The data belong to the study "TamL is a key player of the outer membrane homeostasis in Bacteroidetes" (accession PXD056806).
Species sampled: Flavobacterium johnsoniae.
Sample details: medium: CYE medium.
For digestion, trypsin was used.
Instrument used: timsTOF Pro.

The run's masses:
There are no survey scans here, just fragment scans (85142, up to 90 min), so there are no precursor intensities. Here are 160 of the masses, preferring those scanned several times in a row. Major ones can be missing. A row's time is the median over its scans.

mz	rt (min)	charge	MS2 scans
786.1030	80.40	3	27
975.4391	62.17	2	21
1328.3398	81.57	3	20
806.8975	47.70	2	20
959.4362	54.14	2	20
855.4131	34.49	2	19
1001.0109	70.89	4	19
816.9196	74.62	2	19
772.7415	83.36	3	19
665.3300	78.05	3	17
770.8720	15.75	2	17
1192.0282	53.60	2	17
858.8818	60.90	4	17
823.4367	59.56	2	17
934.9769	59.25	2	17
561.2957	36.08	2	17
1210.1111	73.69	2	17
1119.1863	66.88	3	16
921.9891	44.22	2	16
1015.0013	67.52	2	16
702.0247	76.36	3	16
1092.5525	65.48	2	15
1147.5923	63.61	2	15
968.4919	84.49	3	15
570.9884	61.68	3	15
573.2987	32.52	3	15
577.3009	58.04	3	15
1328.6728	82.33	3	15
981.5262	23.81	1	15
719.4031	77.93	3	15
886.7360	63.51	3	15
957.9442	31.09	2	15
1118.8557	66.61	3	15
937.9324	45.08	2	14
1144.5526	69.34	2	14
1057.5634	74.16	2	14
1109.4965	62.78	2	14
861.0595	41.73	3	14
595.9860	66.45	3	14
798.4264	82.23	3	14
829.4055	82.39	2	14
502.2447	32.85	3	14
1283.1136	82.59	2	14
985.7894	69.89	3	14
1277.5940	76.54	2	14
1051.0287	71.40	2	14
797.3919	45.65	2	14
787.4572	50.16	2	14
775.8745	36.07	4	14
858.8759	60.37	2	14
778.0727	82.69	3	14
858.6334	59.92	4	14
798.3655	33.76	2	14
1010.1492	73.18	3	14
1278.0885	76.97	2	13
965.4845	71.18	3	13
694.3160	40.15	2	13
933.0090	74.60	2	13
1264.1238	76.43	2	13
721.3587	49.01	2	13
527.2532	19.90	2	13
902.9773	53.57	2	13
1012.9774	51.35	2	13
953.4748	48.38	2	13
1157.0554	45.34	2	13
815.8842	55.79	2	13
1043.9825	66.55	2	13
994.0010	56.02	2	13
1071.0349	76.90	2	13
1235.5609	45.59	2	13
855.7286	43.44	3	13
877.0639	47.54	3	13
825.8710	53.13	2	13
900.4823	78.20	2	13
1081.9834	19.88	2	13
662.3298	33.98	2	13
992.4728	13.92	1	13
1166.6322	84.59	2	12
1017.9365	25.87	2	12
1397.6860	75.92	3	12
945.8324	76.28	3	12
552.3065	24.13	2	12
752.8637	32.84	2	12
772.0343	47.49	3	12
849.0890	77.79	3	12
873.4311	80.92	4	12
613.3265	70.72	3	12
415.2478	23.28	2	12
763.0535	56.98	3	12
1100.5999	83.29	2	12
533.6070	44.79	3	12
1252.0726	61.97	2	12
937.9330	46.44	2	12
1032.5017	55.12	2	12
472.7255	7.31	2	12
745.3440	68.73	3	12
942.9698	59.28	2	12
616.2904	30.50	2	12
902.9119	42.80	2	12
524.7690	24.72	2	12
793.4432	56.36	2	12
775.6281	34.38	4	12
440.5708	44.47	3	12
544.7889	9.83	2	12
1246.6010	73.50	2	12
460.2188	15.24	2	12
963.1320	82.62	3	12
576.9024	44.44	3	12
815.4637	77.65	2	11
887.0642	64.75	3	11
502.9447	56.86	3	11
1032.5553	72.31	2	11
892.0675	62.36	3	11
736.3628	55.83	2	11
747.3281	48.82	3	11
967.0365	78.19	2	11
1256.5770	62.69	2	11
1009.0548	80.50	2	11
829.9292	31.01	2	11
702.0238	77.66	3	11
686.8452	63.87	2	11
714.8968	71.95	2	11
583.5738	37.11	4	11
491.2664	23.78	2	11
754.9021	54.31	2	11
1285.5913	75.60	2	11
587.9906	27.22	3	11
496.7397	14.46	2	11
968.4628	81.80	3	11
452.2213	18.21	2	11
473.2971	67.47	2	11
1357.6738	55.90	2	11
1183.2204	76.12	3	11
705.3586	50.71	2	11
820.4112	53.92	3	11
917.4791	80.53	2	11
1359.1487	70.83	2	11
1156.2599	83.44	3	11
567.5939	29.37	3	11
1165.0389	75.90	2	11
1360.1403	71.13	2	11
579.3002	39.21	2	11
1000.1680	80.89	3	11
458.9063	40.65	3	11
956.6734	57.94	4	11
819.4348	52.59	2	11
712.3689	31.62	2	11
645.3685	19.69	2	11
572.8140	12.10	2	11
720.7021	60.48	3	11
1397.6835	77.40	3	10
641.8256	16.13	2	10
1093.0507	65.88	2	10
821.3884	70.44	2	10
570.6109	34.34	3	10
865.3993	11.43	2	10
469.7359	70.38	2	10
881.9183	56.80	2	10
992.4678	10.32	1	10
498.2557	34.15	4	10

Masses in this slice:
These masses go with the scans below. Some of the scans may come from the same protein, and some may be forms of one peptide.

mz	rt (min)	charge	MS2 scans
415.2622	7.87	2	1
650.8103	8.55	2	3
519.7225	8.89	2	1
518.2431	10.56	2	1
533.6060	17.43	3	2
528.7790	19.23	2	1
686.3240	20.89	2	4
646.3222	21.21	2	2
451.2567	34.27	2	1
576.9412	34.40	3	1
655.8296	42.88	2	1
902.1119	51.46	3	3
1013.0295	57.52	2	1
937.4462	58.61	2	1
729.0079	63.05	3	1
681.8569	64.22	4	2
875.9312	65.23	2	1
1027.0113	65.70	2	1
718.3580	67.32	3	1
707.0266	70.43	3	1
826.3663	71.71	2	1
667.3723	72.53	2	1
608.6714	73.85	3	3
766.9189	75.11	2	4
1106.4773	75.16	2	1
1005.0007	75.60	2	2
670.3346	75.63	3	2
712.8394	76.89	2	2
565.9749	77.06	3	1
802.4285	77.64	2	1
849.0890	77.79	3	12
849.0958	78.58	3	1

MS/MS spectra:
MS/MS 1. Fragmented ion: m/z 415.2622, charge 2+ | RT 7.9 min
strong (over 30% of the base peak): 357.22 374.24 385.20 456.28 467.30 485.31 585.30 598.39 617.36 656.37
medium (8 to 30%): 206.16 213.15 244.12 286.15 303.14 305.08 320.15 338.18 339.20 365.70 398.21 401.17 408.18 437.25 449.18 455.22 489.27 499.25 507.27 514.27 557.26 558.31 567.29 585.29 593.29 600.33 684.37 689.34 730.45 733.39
What each peak is: y3 at 374.24, y4 at 489.27, y5 at 617.36, y6 at 730.45, b4 at 456.28, y3-NH3 at 357.22, y5-NH3 at 600.33, internal KDLK at 485.31
Best candidate: VIKDLKN
Est. probability: 0.95
Next best: none found

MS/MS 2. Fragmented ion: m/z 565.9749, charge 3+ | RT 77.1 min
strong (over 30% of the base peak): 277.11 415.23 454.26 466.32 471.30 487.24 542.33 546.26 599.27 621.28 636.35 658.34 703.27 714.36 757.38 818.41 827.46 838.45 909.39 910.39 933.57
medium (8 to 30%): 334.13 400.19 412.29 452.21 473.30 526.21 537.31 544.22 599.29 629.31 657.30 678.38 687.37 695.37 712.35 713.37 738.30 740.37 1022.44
What each peak is: y4 at 471.30, y5 at 542.33, y8 at 827.46, b6 at 544.22, b7 at 657.30, y4-NH3 at 454.26, b6-H2O at 526.21
Best candidate: AGDWGGLVILGDAPINK
Est. probability: 0.90
Next best: none found

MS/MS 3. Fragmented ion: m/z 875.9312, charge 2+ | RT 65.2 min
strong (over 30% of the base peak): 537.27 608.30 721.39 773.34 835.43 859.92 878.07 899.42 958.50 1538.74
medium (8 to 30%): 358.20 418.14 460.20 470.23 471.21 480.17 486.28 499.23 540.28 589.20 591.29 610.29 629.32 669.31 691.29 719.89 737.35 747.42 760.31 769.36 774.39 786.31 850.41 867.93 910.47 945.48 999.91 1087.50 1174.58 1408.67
What each peak is: y4 at 537.27, y5 at 608.30, y6 at 721.39, y7 at 835.43, y5-NH3 at 591.29, y10-NH3 at 1174.58, b7-NH3 at 786.31, b8-NH3 at 899.42
Best candidate: TIEDTNEINLANEFK
Est. probability: 0.90
Next best: none found

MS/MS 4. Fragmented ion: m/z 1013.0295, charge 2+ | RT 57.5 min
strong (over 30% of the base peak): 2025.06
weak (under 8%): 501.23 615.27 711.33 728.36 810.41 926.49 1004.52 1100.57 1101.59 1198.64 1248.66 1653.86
What each peak is: y11 at 1198.64, b5 at 501.23, b6 at 615.27, b7 at 728.36, b9 at 926.49, b11 at 1100.57, b7-NH3 at 711.33, b8-NH3 at 810.41, parent-NH3(2+) at 1004.52, parent at 2025.06
Best candidate: GVNETNIVVSSSVNHLVEK
Est. probability: 0.90
Next best: none found

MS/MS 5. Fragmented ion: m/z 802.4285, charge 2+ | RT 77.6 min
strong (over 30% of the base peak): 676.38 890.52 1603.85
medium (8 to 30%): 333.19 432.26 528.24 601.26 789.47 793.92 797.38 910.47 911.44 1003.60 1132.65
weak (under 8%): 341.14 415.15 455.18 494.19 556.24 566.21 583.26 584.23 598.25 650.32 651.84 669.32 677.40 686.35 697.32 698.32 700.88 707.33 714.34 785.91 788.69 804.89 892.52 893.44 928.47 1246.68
What each peak is: y2 at 333.19, y3 at 432.26, y5 at 676.38, y6 at 789.47, y7 at 890.52, y8 at 1003.60, y9 at 1132.65, y10 at 1246.68, b6 at 601.26, b7 at 714.34, b9 at 928.47, b4-NH3 at 341.14, b5-NH3 at 455.18, b6-NH3 at 584.23, b7-NH3 at 697.32, b8-H2O at 797.38, b9-H2O at 910.47, b9-NH3 at 911.44, a7 at 686.35, parent-NH3(2+) at 793.92, parent at 1603.85
Best candidate: SVGNNEITIPFVWK
Est. probability: 0.99
Next best: none found

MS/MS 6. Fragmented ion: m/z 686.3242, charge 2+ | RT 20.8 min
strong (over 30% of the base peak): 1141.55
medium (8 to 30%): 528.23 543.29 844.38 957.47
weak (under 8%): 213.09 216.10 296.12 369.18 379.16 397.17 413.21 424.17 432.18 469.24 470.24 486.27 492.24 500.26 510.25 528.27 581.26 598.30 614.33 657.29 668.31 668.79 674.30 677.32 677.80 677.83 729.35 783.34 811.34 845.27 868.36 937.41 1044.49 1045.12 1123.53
What each peak is: y4 at 486.27, y5 at 543.29, y6 at 614.33, y7 at 729.35, y8 at 844.38, y9 at 957.47, y10 at 1044.49, y11 at 1141.55, b5 at 528.27, y4-NH3 at 469.24, y11-H2O at 1123.53, b2-H2O at 213.09, b4-H2O at 397.17, b5-H2O at 510.25, b8-H2O at 811.34, b9-H2O at 868.36, parent-H2O(2+) at 677.32, parent-NH3(2+) at 677.80, internal PSLD at 413.21, internal PSLDD at 528.23
Best candidate: ETPSLDDAGNQPK
Est. probability: 0.99
Next best: none found

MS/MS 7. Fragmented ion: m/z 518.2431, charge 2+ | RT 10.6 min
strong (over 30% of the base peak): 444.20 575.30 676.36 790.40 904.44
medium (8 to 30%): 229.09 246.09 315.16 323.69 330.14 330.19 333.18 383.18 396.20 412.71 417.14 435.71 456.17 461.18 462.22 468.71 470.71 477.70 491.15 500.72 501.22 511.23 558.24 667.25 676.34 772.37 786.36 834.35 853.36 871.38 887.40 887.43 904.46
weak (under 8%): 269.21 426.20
What each peak is: y3 at 333.18, y4 at 462.22, y5 at 575.30, y6 at 676.36, y7 at 790.40, y8 at 904.44, b4 at 461.18, y3-H2O at 315.16, y4-H2O at 444.20, y7-H2O at 772.37, y8-NH3 at 887.40, internal NN at 229.09, internal NNT at 330.14
Best candidate: MNNTIEEGK
Est. probability: 0.99
Next best: none found

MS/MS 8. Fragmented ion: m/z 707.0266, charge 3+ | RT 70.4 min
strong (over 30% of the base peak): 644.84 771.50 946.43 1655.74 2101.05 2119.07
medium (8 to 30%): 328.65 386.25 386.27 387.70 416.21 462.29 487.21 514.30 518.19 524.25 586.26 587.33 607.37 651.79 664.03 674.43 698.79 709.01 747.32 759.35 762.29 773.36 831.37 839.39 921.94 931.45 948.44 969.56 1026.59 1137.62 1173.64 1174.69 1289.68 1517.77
What each peak is: y4 at 462.29, y7 at 771.50, y7(2+) at 386.25, y9 at 969.56, y11 at 1173.64, y11(2+) at 587.33, y12(2+) at 644.84, b8 at 946.43, b5-H2O at 586.26, parent at 2119.07
Best candidate: KDMQTNLDFGT[-18.0106]DPVITTLK
Est. probability: 0.25
Next best: KDMQTNLDFGTD[-18.0106]PVITTLK (0.10); anything else (0.65)

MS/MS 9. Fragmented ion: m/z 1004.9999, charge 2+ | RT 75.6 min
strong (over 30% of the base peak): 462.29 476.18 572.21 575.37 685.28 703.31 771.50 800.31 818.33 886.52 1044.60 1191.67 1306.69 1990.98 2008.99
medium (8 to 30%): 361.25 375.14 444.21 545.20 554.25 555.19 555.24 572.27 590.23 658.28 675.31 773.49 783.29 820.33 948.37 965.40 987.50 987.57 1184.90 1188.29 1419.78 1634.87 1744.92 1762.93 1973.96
What each peak is: y3 at 361.25, y4 at 462.29, y5 at 575.37, y7 at 771.50, y8 at 886.52, y9 at 987.57, y10 at 1044.60, y11 at 1191.67, y12 at 1306.69, y13 at 1419.78, y15 at 1634.87, y16 at 1762.93, b3 at 375.14, b4 at 476.18, b5 at 590.23, b6 at 703.31, b7 at 818.33, b8 at 965.40, y16-H2O at 1744.92, b5-H2O at 572.21, b7-H2O at 800.31, b8-NH3 at 948.37, a6 at 675.31, parent at 2008.99, internal TNLD at 444.21
Best candidate: DMQTNLDFGTDPVITTLK
Est. probability: 0.99
Next best: none found

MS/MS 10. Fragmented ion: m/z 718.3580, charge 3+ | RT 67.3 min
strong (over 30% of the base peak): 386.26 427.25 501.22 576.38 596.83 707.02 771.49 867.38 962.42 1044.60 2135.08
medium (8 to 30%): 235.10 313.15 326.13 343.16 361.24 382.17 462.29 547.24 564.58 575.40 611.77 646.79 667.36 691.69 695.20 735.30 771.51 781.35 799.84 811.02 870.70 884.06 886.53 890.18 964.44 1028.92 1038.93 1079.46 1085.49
Relative to scan 9, the neutral mass is about 144.07 Da heavier. Shared peaks include that scan's y3, y4, y7, y8 and y10.
What each peak is: y3 at 361.24, y4 at 462.29, y7 at 771.49, y7(2+) at 386.26, y8 at 886.53, y10 at 1044.60, b8 at 962.42, b4-H2O at 501.22, b14-NH3(2+) at 781.35, internal NLD at 343.16
Best candidate: KDM[+15.9949]QTNLDFGTDPVITTLK
Est. probability: 0.90
Next best: none found

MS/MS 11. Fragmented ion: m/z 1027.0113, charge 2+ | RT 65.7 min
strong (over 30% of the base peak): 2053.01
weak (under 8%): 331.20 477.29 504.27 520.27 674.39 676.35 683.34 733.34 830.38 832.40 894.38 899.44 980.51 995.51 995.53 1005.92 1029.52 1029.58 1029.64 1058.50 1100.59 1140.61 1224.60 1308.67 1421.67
What each peak is: y3 at 331.20, y7 at 733.34, y8 at 830.38, y10 at 1058.50, y13 at 1421.67, b4 at 504.27, b8 at 995.53, parent at 2053.01
Best candidate: KFDIQTYVLDPSDEAPSK
Est. probability: 0.90
Next best: none found

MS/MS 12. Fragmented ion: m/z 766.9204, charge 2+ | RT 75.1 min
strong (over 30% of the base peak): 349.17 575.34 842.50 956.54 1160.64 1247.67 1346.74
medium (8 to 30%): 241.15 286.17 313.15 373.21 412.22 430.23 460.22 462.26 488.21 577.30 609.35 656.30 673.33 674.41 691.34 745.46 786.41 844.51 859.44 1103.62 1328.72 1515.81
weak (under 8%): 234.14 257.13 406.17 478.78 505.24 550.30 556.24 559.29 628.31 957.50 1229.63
What each peak is: y2 at 234.14, y3 at 349.17, y4 at 462.26, y5 at 575.34, y6 at 674.41, y7 at 745.46, y8 at 842.50, y9 at 956.54, y9(2+) at 478.78, y10 at 1103.62, y11 at 1160.64, y12 at 1247.67, y13 at 1346.74, b3 at 286.17, b4 at 373.21, b5 at 430.23, b6 at 577.30, b7 at 691.34, b9 at 859.44, y12-H2O at 1229.63, y13-H2O at 1328.72, b5-H2O at 412.22, b6-H2O at 559.29, b7-H2O at 673.33, internal SGFN at 406.17
Best candidate: SVVSGFNPAVLIDSK
Est. probability: 0.99
Next best: none found

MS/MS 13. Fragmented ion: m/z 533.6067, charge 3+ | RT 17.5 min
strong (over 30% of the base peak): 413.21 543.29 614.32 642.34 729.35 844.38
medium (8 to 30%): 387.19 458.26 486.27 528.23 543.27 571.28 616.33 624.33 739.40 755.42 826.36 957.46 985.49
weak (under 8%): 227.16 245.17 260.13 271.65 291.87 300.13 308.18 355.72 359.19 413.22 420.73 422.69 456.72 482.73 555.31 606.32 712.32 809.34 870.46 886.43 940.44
Compared with scan 6, the neutral mass is about 227.16 Da heavier. Recurring here: scan 6's y4, y5, y6, y7, y8 and y9. Moved by the same mass: scan 6's b5 to 755.42 (b7 here).
What each peak is: y4 at 486.27, y5 at 543.29, y6 at 614.32, y7 at 729.35, y8 at 844.38, y8(2+) at 422.69, y9 at 957.46, y11(2+) at 571.28, b4 at 458.26, b5 at 555.31, b6 at 642.34, b7 at 755.42, b8 at 870.46, b9 at 985.49, y7-NH3 at 712.32, y8-H2O at 826.36, y9-NH3 at 940.44, b6-H2O at 624.33, internal GNQ at 300.13, internal PSLDD at 528.23
Best candidate: VKETPSLDDAGNQPK
Est. probability: 0.99
Next best: none found

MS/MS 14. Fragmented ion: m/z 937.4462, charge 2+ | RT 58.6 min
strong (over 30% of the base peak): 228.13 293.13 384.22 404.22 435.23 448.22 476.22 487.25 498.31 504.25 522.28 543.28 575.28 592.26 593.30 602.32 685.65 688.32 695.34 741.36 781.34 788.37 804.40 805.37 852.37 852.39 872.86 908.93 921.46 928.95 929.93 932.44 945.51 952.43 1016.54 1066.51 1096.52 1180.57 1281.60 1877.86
What each peak is: y5 at 592.26, y7 at 852.37, y9 at 1066.51, y10 at 1180.57, y11 at 1281.60, b4 at 435.23, b6 at 593.30, b9 at 921.46, y6-NH3 at 688.32, b5-H2O at 504.25, b6-H2O at 575.28, parent-NH3(2+) at 928.95, internal NITM[+15.9949] at 476.22
Best candidate: STFVSATNITM[+15.9949]LNDSEK
Est. probability: 0.90
Next best: none found

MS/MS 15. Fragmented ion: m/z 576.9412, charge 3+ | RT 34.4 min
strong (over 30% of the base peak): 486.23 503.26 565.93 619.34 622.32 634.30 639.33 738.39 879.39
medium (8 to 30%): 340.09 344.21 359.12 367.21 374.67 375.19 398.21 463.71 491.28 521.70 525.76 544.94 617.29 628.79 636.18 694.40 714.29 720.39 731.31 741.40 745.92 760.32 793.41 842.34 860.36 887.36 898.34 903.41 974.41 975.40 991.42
What each peak is: y3 at 375.19, y4 at 503.26, y5 at 634.30, y6(2+) at 374.67, y8 at 991.42, b6 at 639.33, b7 at 738.39, y4-NH3 at 486.23, y6-NH3 at 731.31, y7-NH3 at 860.36, y8-NH3 at 974.41, b7-H2O at 720.39
Best candidate: MGHVTIVNENMQEAR
Est. probability: 0.90
Next best: none found

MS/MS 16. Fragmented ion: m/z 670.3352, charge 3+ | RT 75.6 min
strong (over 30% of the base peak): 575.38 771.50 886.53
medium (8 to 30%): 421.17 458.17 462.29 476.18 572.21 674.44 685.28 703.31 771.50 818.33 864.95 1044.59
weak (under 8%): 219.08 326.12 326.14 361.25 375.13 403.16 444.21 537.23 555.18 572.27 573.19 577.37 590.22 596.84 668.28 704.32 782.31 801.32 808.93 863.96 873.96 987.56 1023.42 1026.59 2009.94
Same neutral mass as scan 9, at another charge and at about the same time. The peaks in common include scan 9's b7, y3, y4, y5, y7, y8, y9 and y10.
What each peak is: y3 at 361.25, y4 at 462.29, y5 at 575.38, y6 at 674.44, y7 at 771.50, y8 at 886.53, y9 at 987.56, y10 at 1044.59, b3 at 375.13, b4 at 476.18, b5 at 590.22, b6 at 703.31, b7 at 818.33, y10-H2O at 1026.59, y15-H2O(2+) at 808.93, b4-H2O at 458.17, b5-H2O at 572.21, b5-NH3 at 573.19, a2 at 219.08, internal DFGT at 421.17, internal TNLD at 444.21
Best candidate: DMQTNLDFGTDPVITTLK
Est. probability: 0.99
Next best: none found

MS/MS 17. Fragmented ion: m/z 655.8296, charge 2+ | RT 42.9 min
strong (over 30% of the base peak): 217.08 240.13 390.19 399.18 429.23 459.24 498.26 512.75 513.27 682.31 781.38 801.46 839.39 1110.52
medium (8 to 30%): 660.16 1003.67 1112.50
What each peak is: y3 at 390.19, y5 at 682.31, y6 at 781.38, y9 at 1110.52, b4-H2O at 399.18, internal SEIV at 429.23
Best candidate: SISEIVYENEK
Est. probability: 0.90
Next best: none found

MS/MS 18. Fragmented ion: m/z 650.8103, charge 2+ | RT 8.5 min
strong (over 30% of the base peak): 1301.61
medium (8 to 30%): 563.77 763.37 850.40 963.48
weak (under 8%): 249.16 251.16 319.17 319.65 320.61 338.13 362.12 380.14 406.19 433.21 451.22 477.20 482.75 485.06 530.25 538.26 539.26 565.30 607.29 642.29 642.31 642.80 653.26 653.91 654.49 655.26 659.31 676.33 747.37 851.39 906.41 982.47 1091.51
What each peak is: y3 at 319.17, y6 at 676.33, y7 at 763.37, y8 at 850.40, y9 at 963.48, y10(2+) at 563.77, y11(2+) at 607.29, b3 at 338.13, b4 at 451.22, y6-NH3 at 659.31, b4-H2O at 433.21, parent-NH3(2+) at 642.29
Best candidate: SSYLSSNKDGSR
Est. probability: 0.99
Next best: none found

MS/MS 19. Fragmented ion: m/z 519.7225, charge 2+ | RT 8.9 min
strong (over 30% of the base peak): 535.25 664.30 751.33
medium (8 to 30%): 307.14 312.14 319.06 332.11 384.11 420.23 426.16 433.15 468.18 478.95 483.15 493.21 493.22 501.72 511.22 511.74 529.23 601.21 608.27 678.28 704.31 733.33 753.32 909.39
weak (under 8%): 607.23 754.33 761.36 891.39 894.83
What each peak is: y2 at 307.14, y3 at 420.23, y4 at 535.25, y5 at 664.30, y6 at 751.33, y8 at 909.39, y6-H2O at 733.33, y8-H2O at 891.39, b6-H2O at 601.21, parent-NH3(2+) at 511.22, internal SED at 332.11
Best candidate: EGTSEDIC[+57.0215]K
Est. probability: 0.99
Next best: none found

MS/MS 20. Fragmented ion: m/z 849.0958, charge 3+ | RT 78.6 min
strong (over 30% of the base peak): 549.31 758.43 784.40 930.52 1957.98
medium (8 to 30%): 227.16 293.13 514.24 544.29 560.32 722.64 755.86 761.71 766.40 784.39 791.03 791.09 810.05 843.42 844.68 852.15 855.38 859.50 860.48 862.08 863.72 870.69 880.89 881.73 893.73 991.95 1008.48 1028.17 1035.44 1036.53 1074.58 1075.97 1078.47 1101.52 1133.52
What each peak is: y7 at 758.43, y8 at 859.50, y9 at 930.52, y11 at 1074.58, b9 at 784.40, y19-NH3 at 1957.98, y21-NH3(2+) at 1101.52, b9-H2O at 766.40, parent-NH3(3+) at 843.42
Best candidate: ASPAMLGGVFVDYYGSATPLSQVSK
Est. probability: 0.60
Next best: anything else (0.40)

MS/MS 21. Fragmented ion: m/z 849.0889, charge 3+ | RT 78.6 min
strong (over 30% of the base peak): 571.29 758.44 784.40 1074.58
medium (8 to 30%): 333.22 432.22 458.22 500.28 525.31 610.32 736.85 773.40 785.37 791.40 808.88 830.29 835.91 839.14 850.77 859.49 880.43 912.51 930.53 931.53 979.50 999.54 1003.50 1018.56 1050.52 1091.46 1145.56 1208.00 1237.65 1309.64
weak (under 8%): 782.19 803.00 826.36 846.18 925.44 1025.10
What each peak is: y3 at 333.22, y7 at 758.44, y8 at 859.49, y9 at 930.53, y11 at 1074.58, y12 at 1237.65, b6 at 571.29, b9 at 784.40, b12 at 1145.56, y9-H2O at 912.51, y10-H2O at 999.54, y10-H2O(2+) at 500.28, y12-H2O(2+) at 610.32
Best candidate: ASPAMLGGVFVDYYGSATPLSQVSK
Est. probability: 0.90
Next best: none found

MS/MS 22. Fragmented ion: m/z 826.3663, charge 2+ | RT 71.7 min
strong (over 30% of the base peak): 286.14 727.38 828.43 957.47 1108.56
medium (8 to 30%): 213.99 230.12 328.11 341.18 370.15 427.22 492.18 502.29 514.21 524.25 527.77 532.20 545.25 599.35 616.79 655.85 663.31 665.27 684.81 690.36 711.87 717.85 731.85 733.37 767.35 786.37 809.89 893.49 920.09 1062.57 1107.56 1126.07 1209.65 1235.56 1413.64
What each peak is: y6 at 727.38, y7 at 828.43, y8 at 957.47, y10 at 1235.56, b3 at 286.14, b5 at 532.20, internal VYNF at 524.25
Best candidate: GDLMDYETVYNFGK
Est. probability: 0.90
Next best: none found

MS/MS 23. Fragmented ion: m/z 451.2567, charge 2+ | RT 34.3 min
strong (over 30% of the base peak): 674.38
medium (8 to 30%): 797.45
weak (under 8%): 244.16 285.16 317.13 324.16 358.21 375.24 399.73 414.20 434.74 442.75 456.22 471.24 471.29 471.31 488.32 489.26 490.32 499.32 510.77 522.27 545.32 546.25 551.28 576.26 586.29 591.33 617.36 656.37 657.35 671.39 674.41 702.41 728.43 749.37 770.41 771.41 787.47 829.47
What each peak is: y3 at 375.24, y4 at 488.32, y5 at 617.36, y6 at 674.38, y7 at 787.47, b3 at 285.16, b4 at 414.20, y3-NH3 at 358.21, y4-NH3 at 471.29, y6-H2O at 656.37, y6-NH3 at 657.35, parent-NH3(2+) at 442.75
Best candidate: NIGEITVR
Est. probability: 0.99
Next best: none found

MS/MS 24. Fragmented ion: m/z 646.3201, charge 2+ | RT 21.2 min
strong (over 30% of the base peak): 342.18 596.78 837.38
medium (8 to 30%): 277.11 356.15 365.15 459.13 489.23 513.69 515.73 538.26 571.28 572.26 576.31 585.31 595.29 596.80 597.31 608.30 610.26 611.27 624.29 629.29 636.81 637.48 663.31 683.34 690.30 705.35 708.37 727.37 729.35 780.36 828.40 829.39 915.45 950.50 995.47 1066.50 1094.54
What each peak is: y4 at 538.26, y6 at 780.36, y7 at 837.38, b3 at 342.18
Best candidate: LNNIGNQAYER
Est. probability: 0.90
Next best: none found

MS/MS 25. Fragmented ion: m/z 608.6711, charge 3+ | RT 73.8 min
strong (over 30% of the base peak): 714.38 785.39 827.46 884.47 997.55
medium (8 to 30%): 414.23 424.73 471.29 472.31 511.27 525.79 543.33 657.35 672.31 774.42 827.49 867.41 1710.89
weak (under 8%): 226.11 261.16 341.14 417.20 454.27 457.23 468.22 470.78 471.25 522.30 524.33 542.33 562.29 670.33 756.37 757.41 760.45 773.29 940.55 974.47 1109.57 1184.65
Relative to scan 2, this peptide measures about 128.09 Da heavier. Recurring here: that scan's y4, y5 and y8. Moved by the same mass: that scan's b6 to 672.31 (b7 here), b7 to 785.39 (b8 here).
What each peak is: y2 at 261.16, y4 at 471.29, y5 at 542.33, y6 at 657.35, y7 at 714.38, y8 at 827.46, y8(2+) at 414.23, y9 at 940.55, y9(2+) at 470.78, b7 at 672.31, b8 at 785.39, b9 at 884.47, b10 at 997.55, y4-NH3 at 454.27
Best candidate: KAGDWGGLVILGDAPINK
Est. probability: 0.99
Next best: none found

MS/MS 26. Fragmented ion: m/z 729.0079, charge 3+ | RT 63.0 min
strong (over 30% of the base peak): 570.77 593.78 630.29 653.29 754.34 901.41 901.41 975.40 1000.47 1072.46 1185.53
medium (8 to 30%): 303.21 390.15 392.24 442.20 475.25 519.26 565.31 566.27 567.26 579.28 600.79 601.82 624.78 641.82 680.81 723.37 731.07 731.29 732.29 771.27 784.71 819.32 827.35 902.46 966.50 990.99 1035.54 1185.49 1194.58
What each peak is: y6 at 653.29, y7 at 754.34, y8 at 901.41, y9 at 1000.47, b6 at 630.29, b9 at 975.40, b10 at 1072.46, b11 at 1185.53, y8-H2O(2+) at 442.20
Best candidate: IMAEGQETDPIVFTSNSSMK
Est. probability: 0.90
Next best: none found

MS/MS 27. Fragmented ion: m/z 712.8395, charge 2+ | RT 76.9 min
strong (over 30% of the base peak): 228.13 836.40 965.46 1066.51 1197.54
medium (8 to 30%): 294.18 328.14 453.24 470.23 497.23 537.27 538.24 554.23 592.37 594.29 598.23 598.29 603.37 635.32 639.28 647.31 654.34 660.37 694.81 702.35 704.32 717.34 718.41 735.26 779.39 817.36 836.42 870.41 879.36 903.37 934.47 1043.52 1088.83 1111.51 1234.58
What each peak is: y5 at 594.29, y7 at 836.42, y8 at 965.46, y9 at 1066.51, y10 at 1197.54, b2 at 228.13, b6 at 702.35, y11-NH3(2+) at 647.31, parent-NH3(2+) at 704.32
Best candidate: NIMTELENEFGK
Est. probability: 0.99
Next best: none found

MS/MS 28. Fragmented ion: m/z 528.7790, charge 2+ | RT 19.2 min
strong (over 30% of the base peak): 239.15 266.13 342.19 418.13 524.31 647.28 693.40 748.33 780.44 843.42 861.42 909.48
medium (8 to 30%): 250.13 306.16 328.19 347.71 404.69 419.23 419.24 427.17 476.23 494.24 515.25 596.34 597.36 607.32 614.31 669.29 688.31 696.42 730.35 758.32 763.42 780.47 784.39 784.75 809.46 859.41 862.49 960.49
What each peak is: y5 at 596.34, y6 at 693.40, y7 at 780.44, y8 at 909.48, b6 at 669.29, y7-NH3 at 763.42, internal PAHL at 419.24
Best candidate: FESPAHLQK
Est. probability: 0.99
Next best: none found

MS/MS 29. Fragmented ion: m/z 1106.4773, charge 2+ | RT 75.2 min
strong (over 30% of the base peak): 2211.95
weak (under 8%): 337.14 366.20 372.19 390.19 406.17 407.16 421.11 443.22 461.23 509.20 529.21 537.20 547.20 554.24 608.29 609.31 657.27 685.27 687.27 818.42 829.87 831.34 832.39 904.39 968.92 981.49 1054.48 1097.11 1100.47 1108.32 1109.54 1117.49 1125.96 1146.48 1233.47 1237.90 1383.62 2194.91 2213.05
What each peak is: y3 at 390.19, y4 at 461.23, y5 at 608.29, b3 at 406.17, b4 at 537.20, b6 at 831.34, b9 at 1233.47, y3-H2O at 372.19, y4-H2O at 443.22, y7-NH3 at 818.42, y14-NH3(2+) at 829.87, parent at 2211.95
Best candidate: FEEMFFNQC[+57.0215]SGNIFAENK
Est. probability: 0.90
Next best: none found

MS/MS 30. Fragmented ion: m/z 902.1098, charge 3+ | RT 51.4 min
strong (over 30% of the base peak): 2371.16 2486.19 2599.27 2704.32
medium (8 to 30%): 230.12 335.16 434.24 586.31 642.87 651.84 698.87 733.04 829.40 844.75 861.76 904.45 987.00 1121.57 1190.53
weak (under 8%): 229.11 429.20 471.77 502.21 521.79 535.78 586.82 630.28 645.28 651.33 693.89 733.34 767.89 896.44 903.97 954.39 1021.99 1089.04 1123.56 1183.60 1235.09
What each peak is: y7 at 733.34, y11 at 1190.53, b9(2+) at 535.78, b10(2+) at 586.31, b20(2+) at 1121.57, b21 at 2371.16, b22 at 2486.19, b23 at 2599.27, y6-NH3 at 645.28, b12-NH3(2+) at 698.87, b22-NH3(2+) at 1235.09, parent-NH3(3+) at 896.44, parent at 2704.32, internal AEDL at 429.20
Best candidate: VKKEDELVETEITNQNTAQAEDLS
Est. probability: 0.90
Next best: none found

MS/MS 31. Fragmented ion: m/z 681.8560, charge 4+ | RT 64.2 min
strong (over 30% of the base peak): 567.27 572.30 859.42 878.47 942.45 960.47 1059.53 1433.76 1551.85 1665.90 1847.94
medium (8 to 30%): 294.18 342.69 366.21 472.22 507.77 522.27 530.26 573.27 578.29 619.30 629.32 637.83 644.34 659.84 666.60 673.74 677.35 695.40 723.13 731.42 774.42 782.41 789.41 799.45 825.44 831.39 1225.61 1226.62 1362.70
What each peak is: y2 at 294.18, y5 at 567.27, y8 at 878.47, y11 at 1225.61, y12(2+) at 677.35, y14 at 1551.85, y15 at 1665.90, b5 at 572.30, b6 at 629.32, b8 at 859.42, b9 at 960.47, b10 at 1059.53, b9-H2O at 942.45, b9-NH3(2+) at 472.22, b11-H2O(2+) at 578.29, y11 iso1 at 1226.62
Best candidate: KNESIGTETVNVVKPYSPTISDAFK
Est. probability: 0.90
Next best: none found

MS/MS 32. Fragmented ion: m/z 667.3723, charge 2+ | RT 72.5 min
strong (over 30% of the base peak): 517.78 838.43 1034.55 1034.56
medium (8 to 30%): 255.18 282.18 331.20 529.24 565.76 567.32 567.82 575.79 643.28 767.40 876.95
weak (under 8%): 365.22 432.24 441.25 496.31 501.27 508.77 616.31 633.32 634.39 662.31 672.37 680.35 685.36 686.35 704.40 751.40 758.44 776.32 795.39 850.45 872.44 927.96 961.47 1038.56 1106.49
What each peak is: y3 at 331.20, y4 at 432.24, y6 at 680.35, y7 at 767.40, y8 at 838.43, y10 at 1034.55, y10(2+) at 517.78, y11(2+) at 567.32, b5 at 496.31, y10-H2O(2+) at 508.77, b3-H2O at 282.18
Best candidate: LSVPVASTFTPSK
Est. probability: 0.99
Next best: none found

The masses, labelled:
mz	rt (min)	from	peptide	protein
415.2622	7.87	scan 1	VIKDLKN	Aspartate kinase (A0A1M5H7T5)
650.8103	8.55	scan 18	SSYLSSNKDGSR	T9SS C-terminal target domain-containing protein (A5FF07)
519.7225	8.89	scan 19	EGTSEDIC[+57.0215]K	frr
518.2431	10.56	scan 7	MNNTIEEGK	DUF4870 domain-containing protein (A0A1M5P0H6)
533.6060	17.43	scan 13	VKETPSLDDAGNQPK	TonB-dependent receptor (A5FHN6)
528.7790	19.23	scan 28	FESPAHLQK	purK
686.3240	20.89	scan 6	ETPSLDDAGNQPK	TonB-dependent receptor (A5FHN6)
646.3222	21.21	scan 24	LNNIGNQAYER	TonB-dependent receptor (A5FHN6) (or a close relative)
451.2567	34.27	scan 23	NIGEITVR	Aspartate kinase (A0A1M5H7T5)
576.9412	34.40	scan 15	MGHVTIVNENMQEAR	purK
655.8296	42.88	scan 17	SISEIVYENEK	L-serine dehydratase (A5FAQ3)
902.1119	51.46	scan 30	VKKEDELVETEITNQNTAQAEDLS	Ni/Fe-hydrogenase, b-type cytochrome subunit (A5FD06)
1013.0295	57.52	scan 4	GVNETNIVVSSSVNHLVEK	Aspartate kinase (A0A1M5H7T5)
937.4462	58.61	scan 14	STFVSATNITM[+15.9949]LNDSEK	T9SS C-terminal target domain-containing protein (A5FF07)
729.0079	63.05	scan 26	IMAEGQETDPIVFTSNSSMK	T9SS C-terminal target domain-containing protein (A5FF07)
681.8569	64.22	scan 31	KNESIGTETVNVVKPYSPTISDAFK	TonB-dependent receptor (A5FHN6)
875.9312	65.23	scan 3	TIEDTNEINLANEFK	L-serine dehydratase (A5FAQ3)
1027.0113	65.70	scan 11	KFDIQTYVLDPSDEAPSK	purK
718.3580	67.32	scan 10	KDM[+15.9949]QTNLDFGTDPVITTLK	TonB-dependent receptor (A5FHN6)
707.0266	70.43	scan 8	KDMQTNLDFGT[-18.0106]DPVITTLK (only a guess)	TonB-dependent receptor (A5FHN6), if the peptide is right
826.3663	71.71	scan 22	GDLMDYETVYNFGK	purK
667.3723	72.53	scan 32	LSVPVASTFTPSK	TonB-dependent receptor (A5FHN6)
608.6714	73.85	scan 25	KAGDWGGLVILGDAPINK	T9SS C-terminal target domain-containing protein (A5FF07)
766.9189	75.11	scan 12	SVVSGFNPAVLIDSK	T9SS C-terminal target domain-containing protein (A5FF07)
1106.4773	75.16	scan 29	FEEMFFNQC[+57.0215]SGNIFAENK	T9SS C-terminal target domain-containing protein (A5FF07)
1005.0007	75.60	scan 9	DMQTNLDFGTDPVITTLK	TonB-dependent receptor (A5FHN6)
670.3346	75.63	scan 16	DMQTNLDFGTDPVITTLK	TonB-dependent receptor (A5FHN6)
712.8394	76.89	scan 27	NIMTELENEFGK	Aspartate kinase (A0A1M5H7T5)
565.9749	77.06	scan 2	AGDWGGLVILGDAPINK	T9SS C-terminal target domain-containing protein (A5FF07)
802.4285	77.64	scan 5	SVGNNEITIPFVWK	purK
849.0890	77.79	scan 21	ASPAMLGGVFVDYYGSATPLSQVSK	frr
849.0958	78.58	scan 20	ASPAMLGGVFVDYYGSATPLSQVSK (uncertain)	frr, if the peptide is right

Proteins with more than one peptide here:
- Scans 1, 4, 23 and 27: 4 peptides of Aspartate kinase (SAMN05444388_101735, A0A1M5H7T5). These scans cover residues 35-46, 78-85, 123-141 and 212-218 of its 218 residues.
- Scans 2, 12, 14, 18, 25, 26 and 29: 7 peptides of T9SS C-terminal target domain-containing protein (Fjoh_3194, A5FF07). These scans cover residues 108-145, 260-271, 290-306, 333-347 and 360-377 of its 429 residues.
- Scans 3 and 17: 2 peptides of L-serine dehydratase (Fjoh_4709, A5FAQ3). These scans cover residues 92-106 and 191-201 of its 475 residues.
- Scans 5, 11, 15, 22 and 28: 5 peptides of N5-carboxyaminoimidazole ribonucleotide synthase (purK, A0A1J7BXD3). These scans cover residues 28-45, 54-67, 127-149 and 355-369 of its 385 residues.
- Scans 6, 9, 10, 13, 16, 24, 31 and 32: 7 peptides of TonB-dependent receptor (Fjoh_2248, A5FHN6). These scans cover residues 27-66, 74-86, 513-531 and 554-564 of its 585 residues. 1 of the peptides could also come from a close relative. Scan 8 may belong here too.
- Scans 19 and 21: 2 peptides of Ribosome-recycling factor (frr, A5FMF6). These scans cover residues 35-59 and 148-156 of its 187 residues. Scan 20 may belong here too.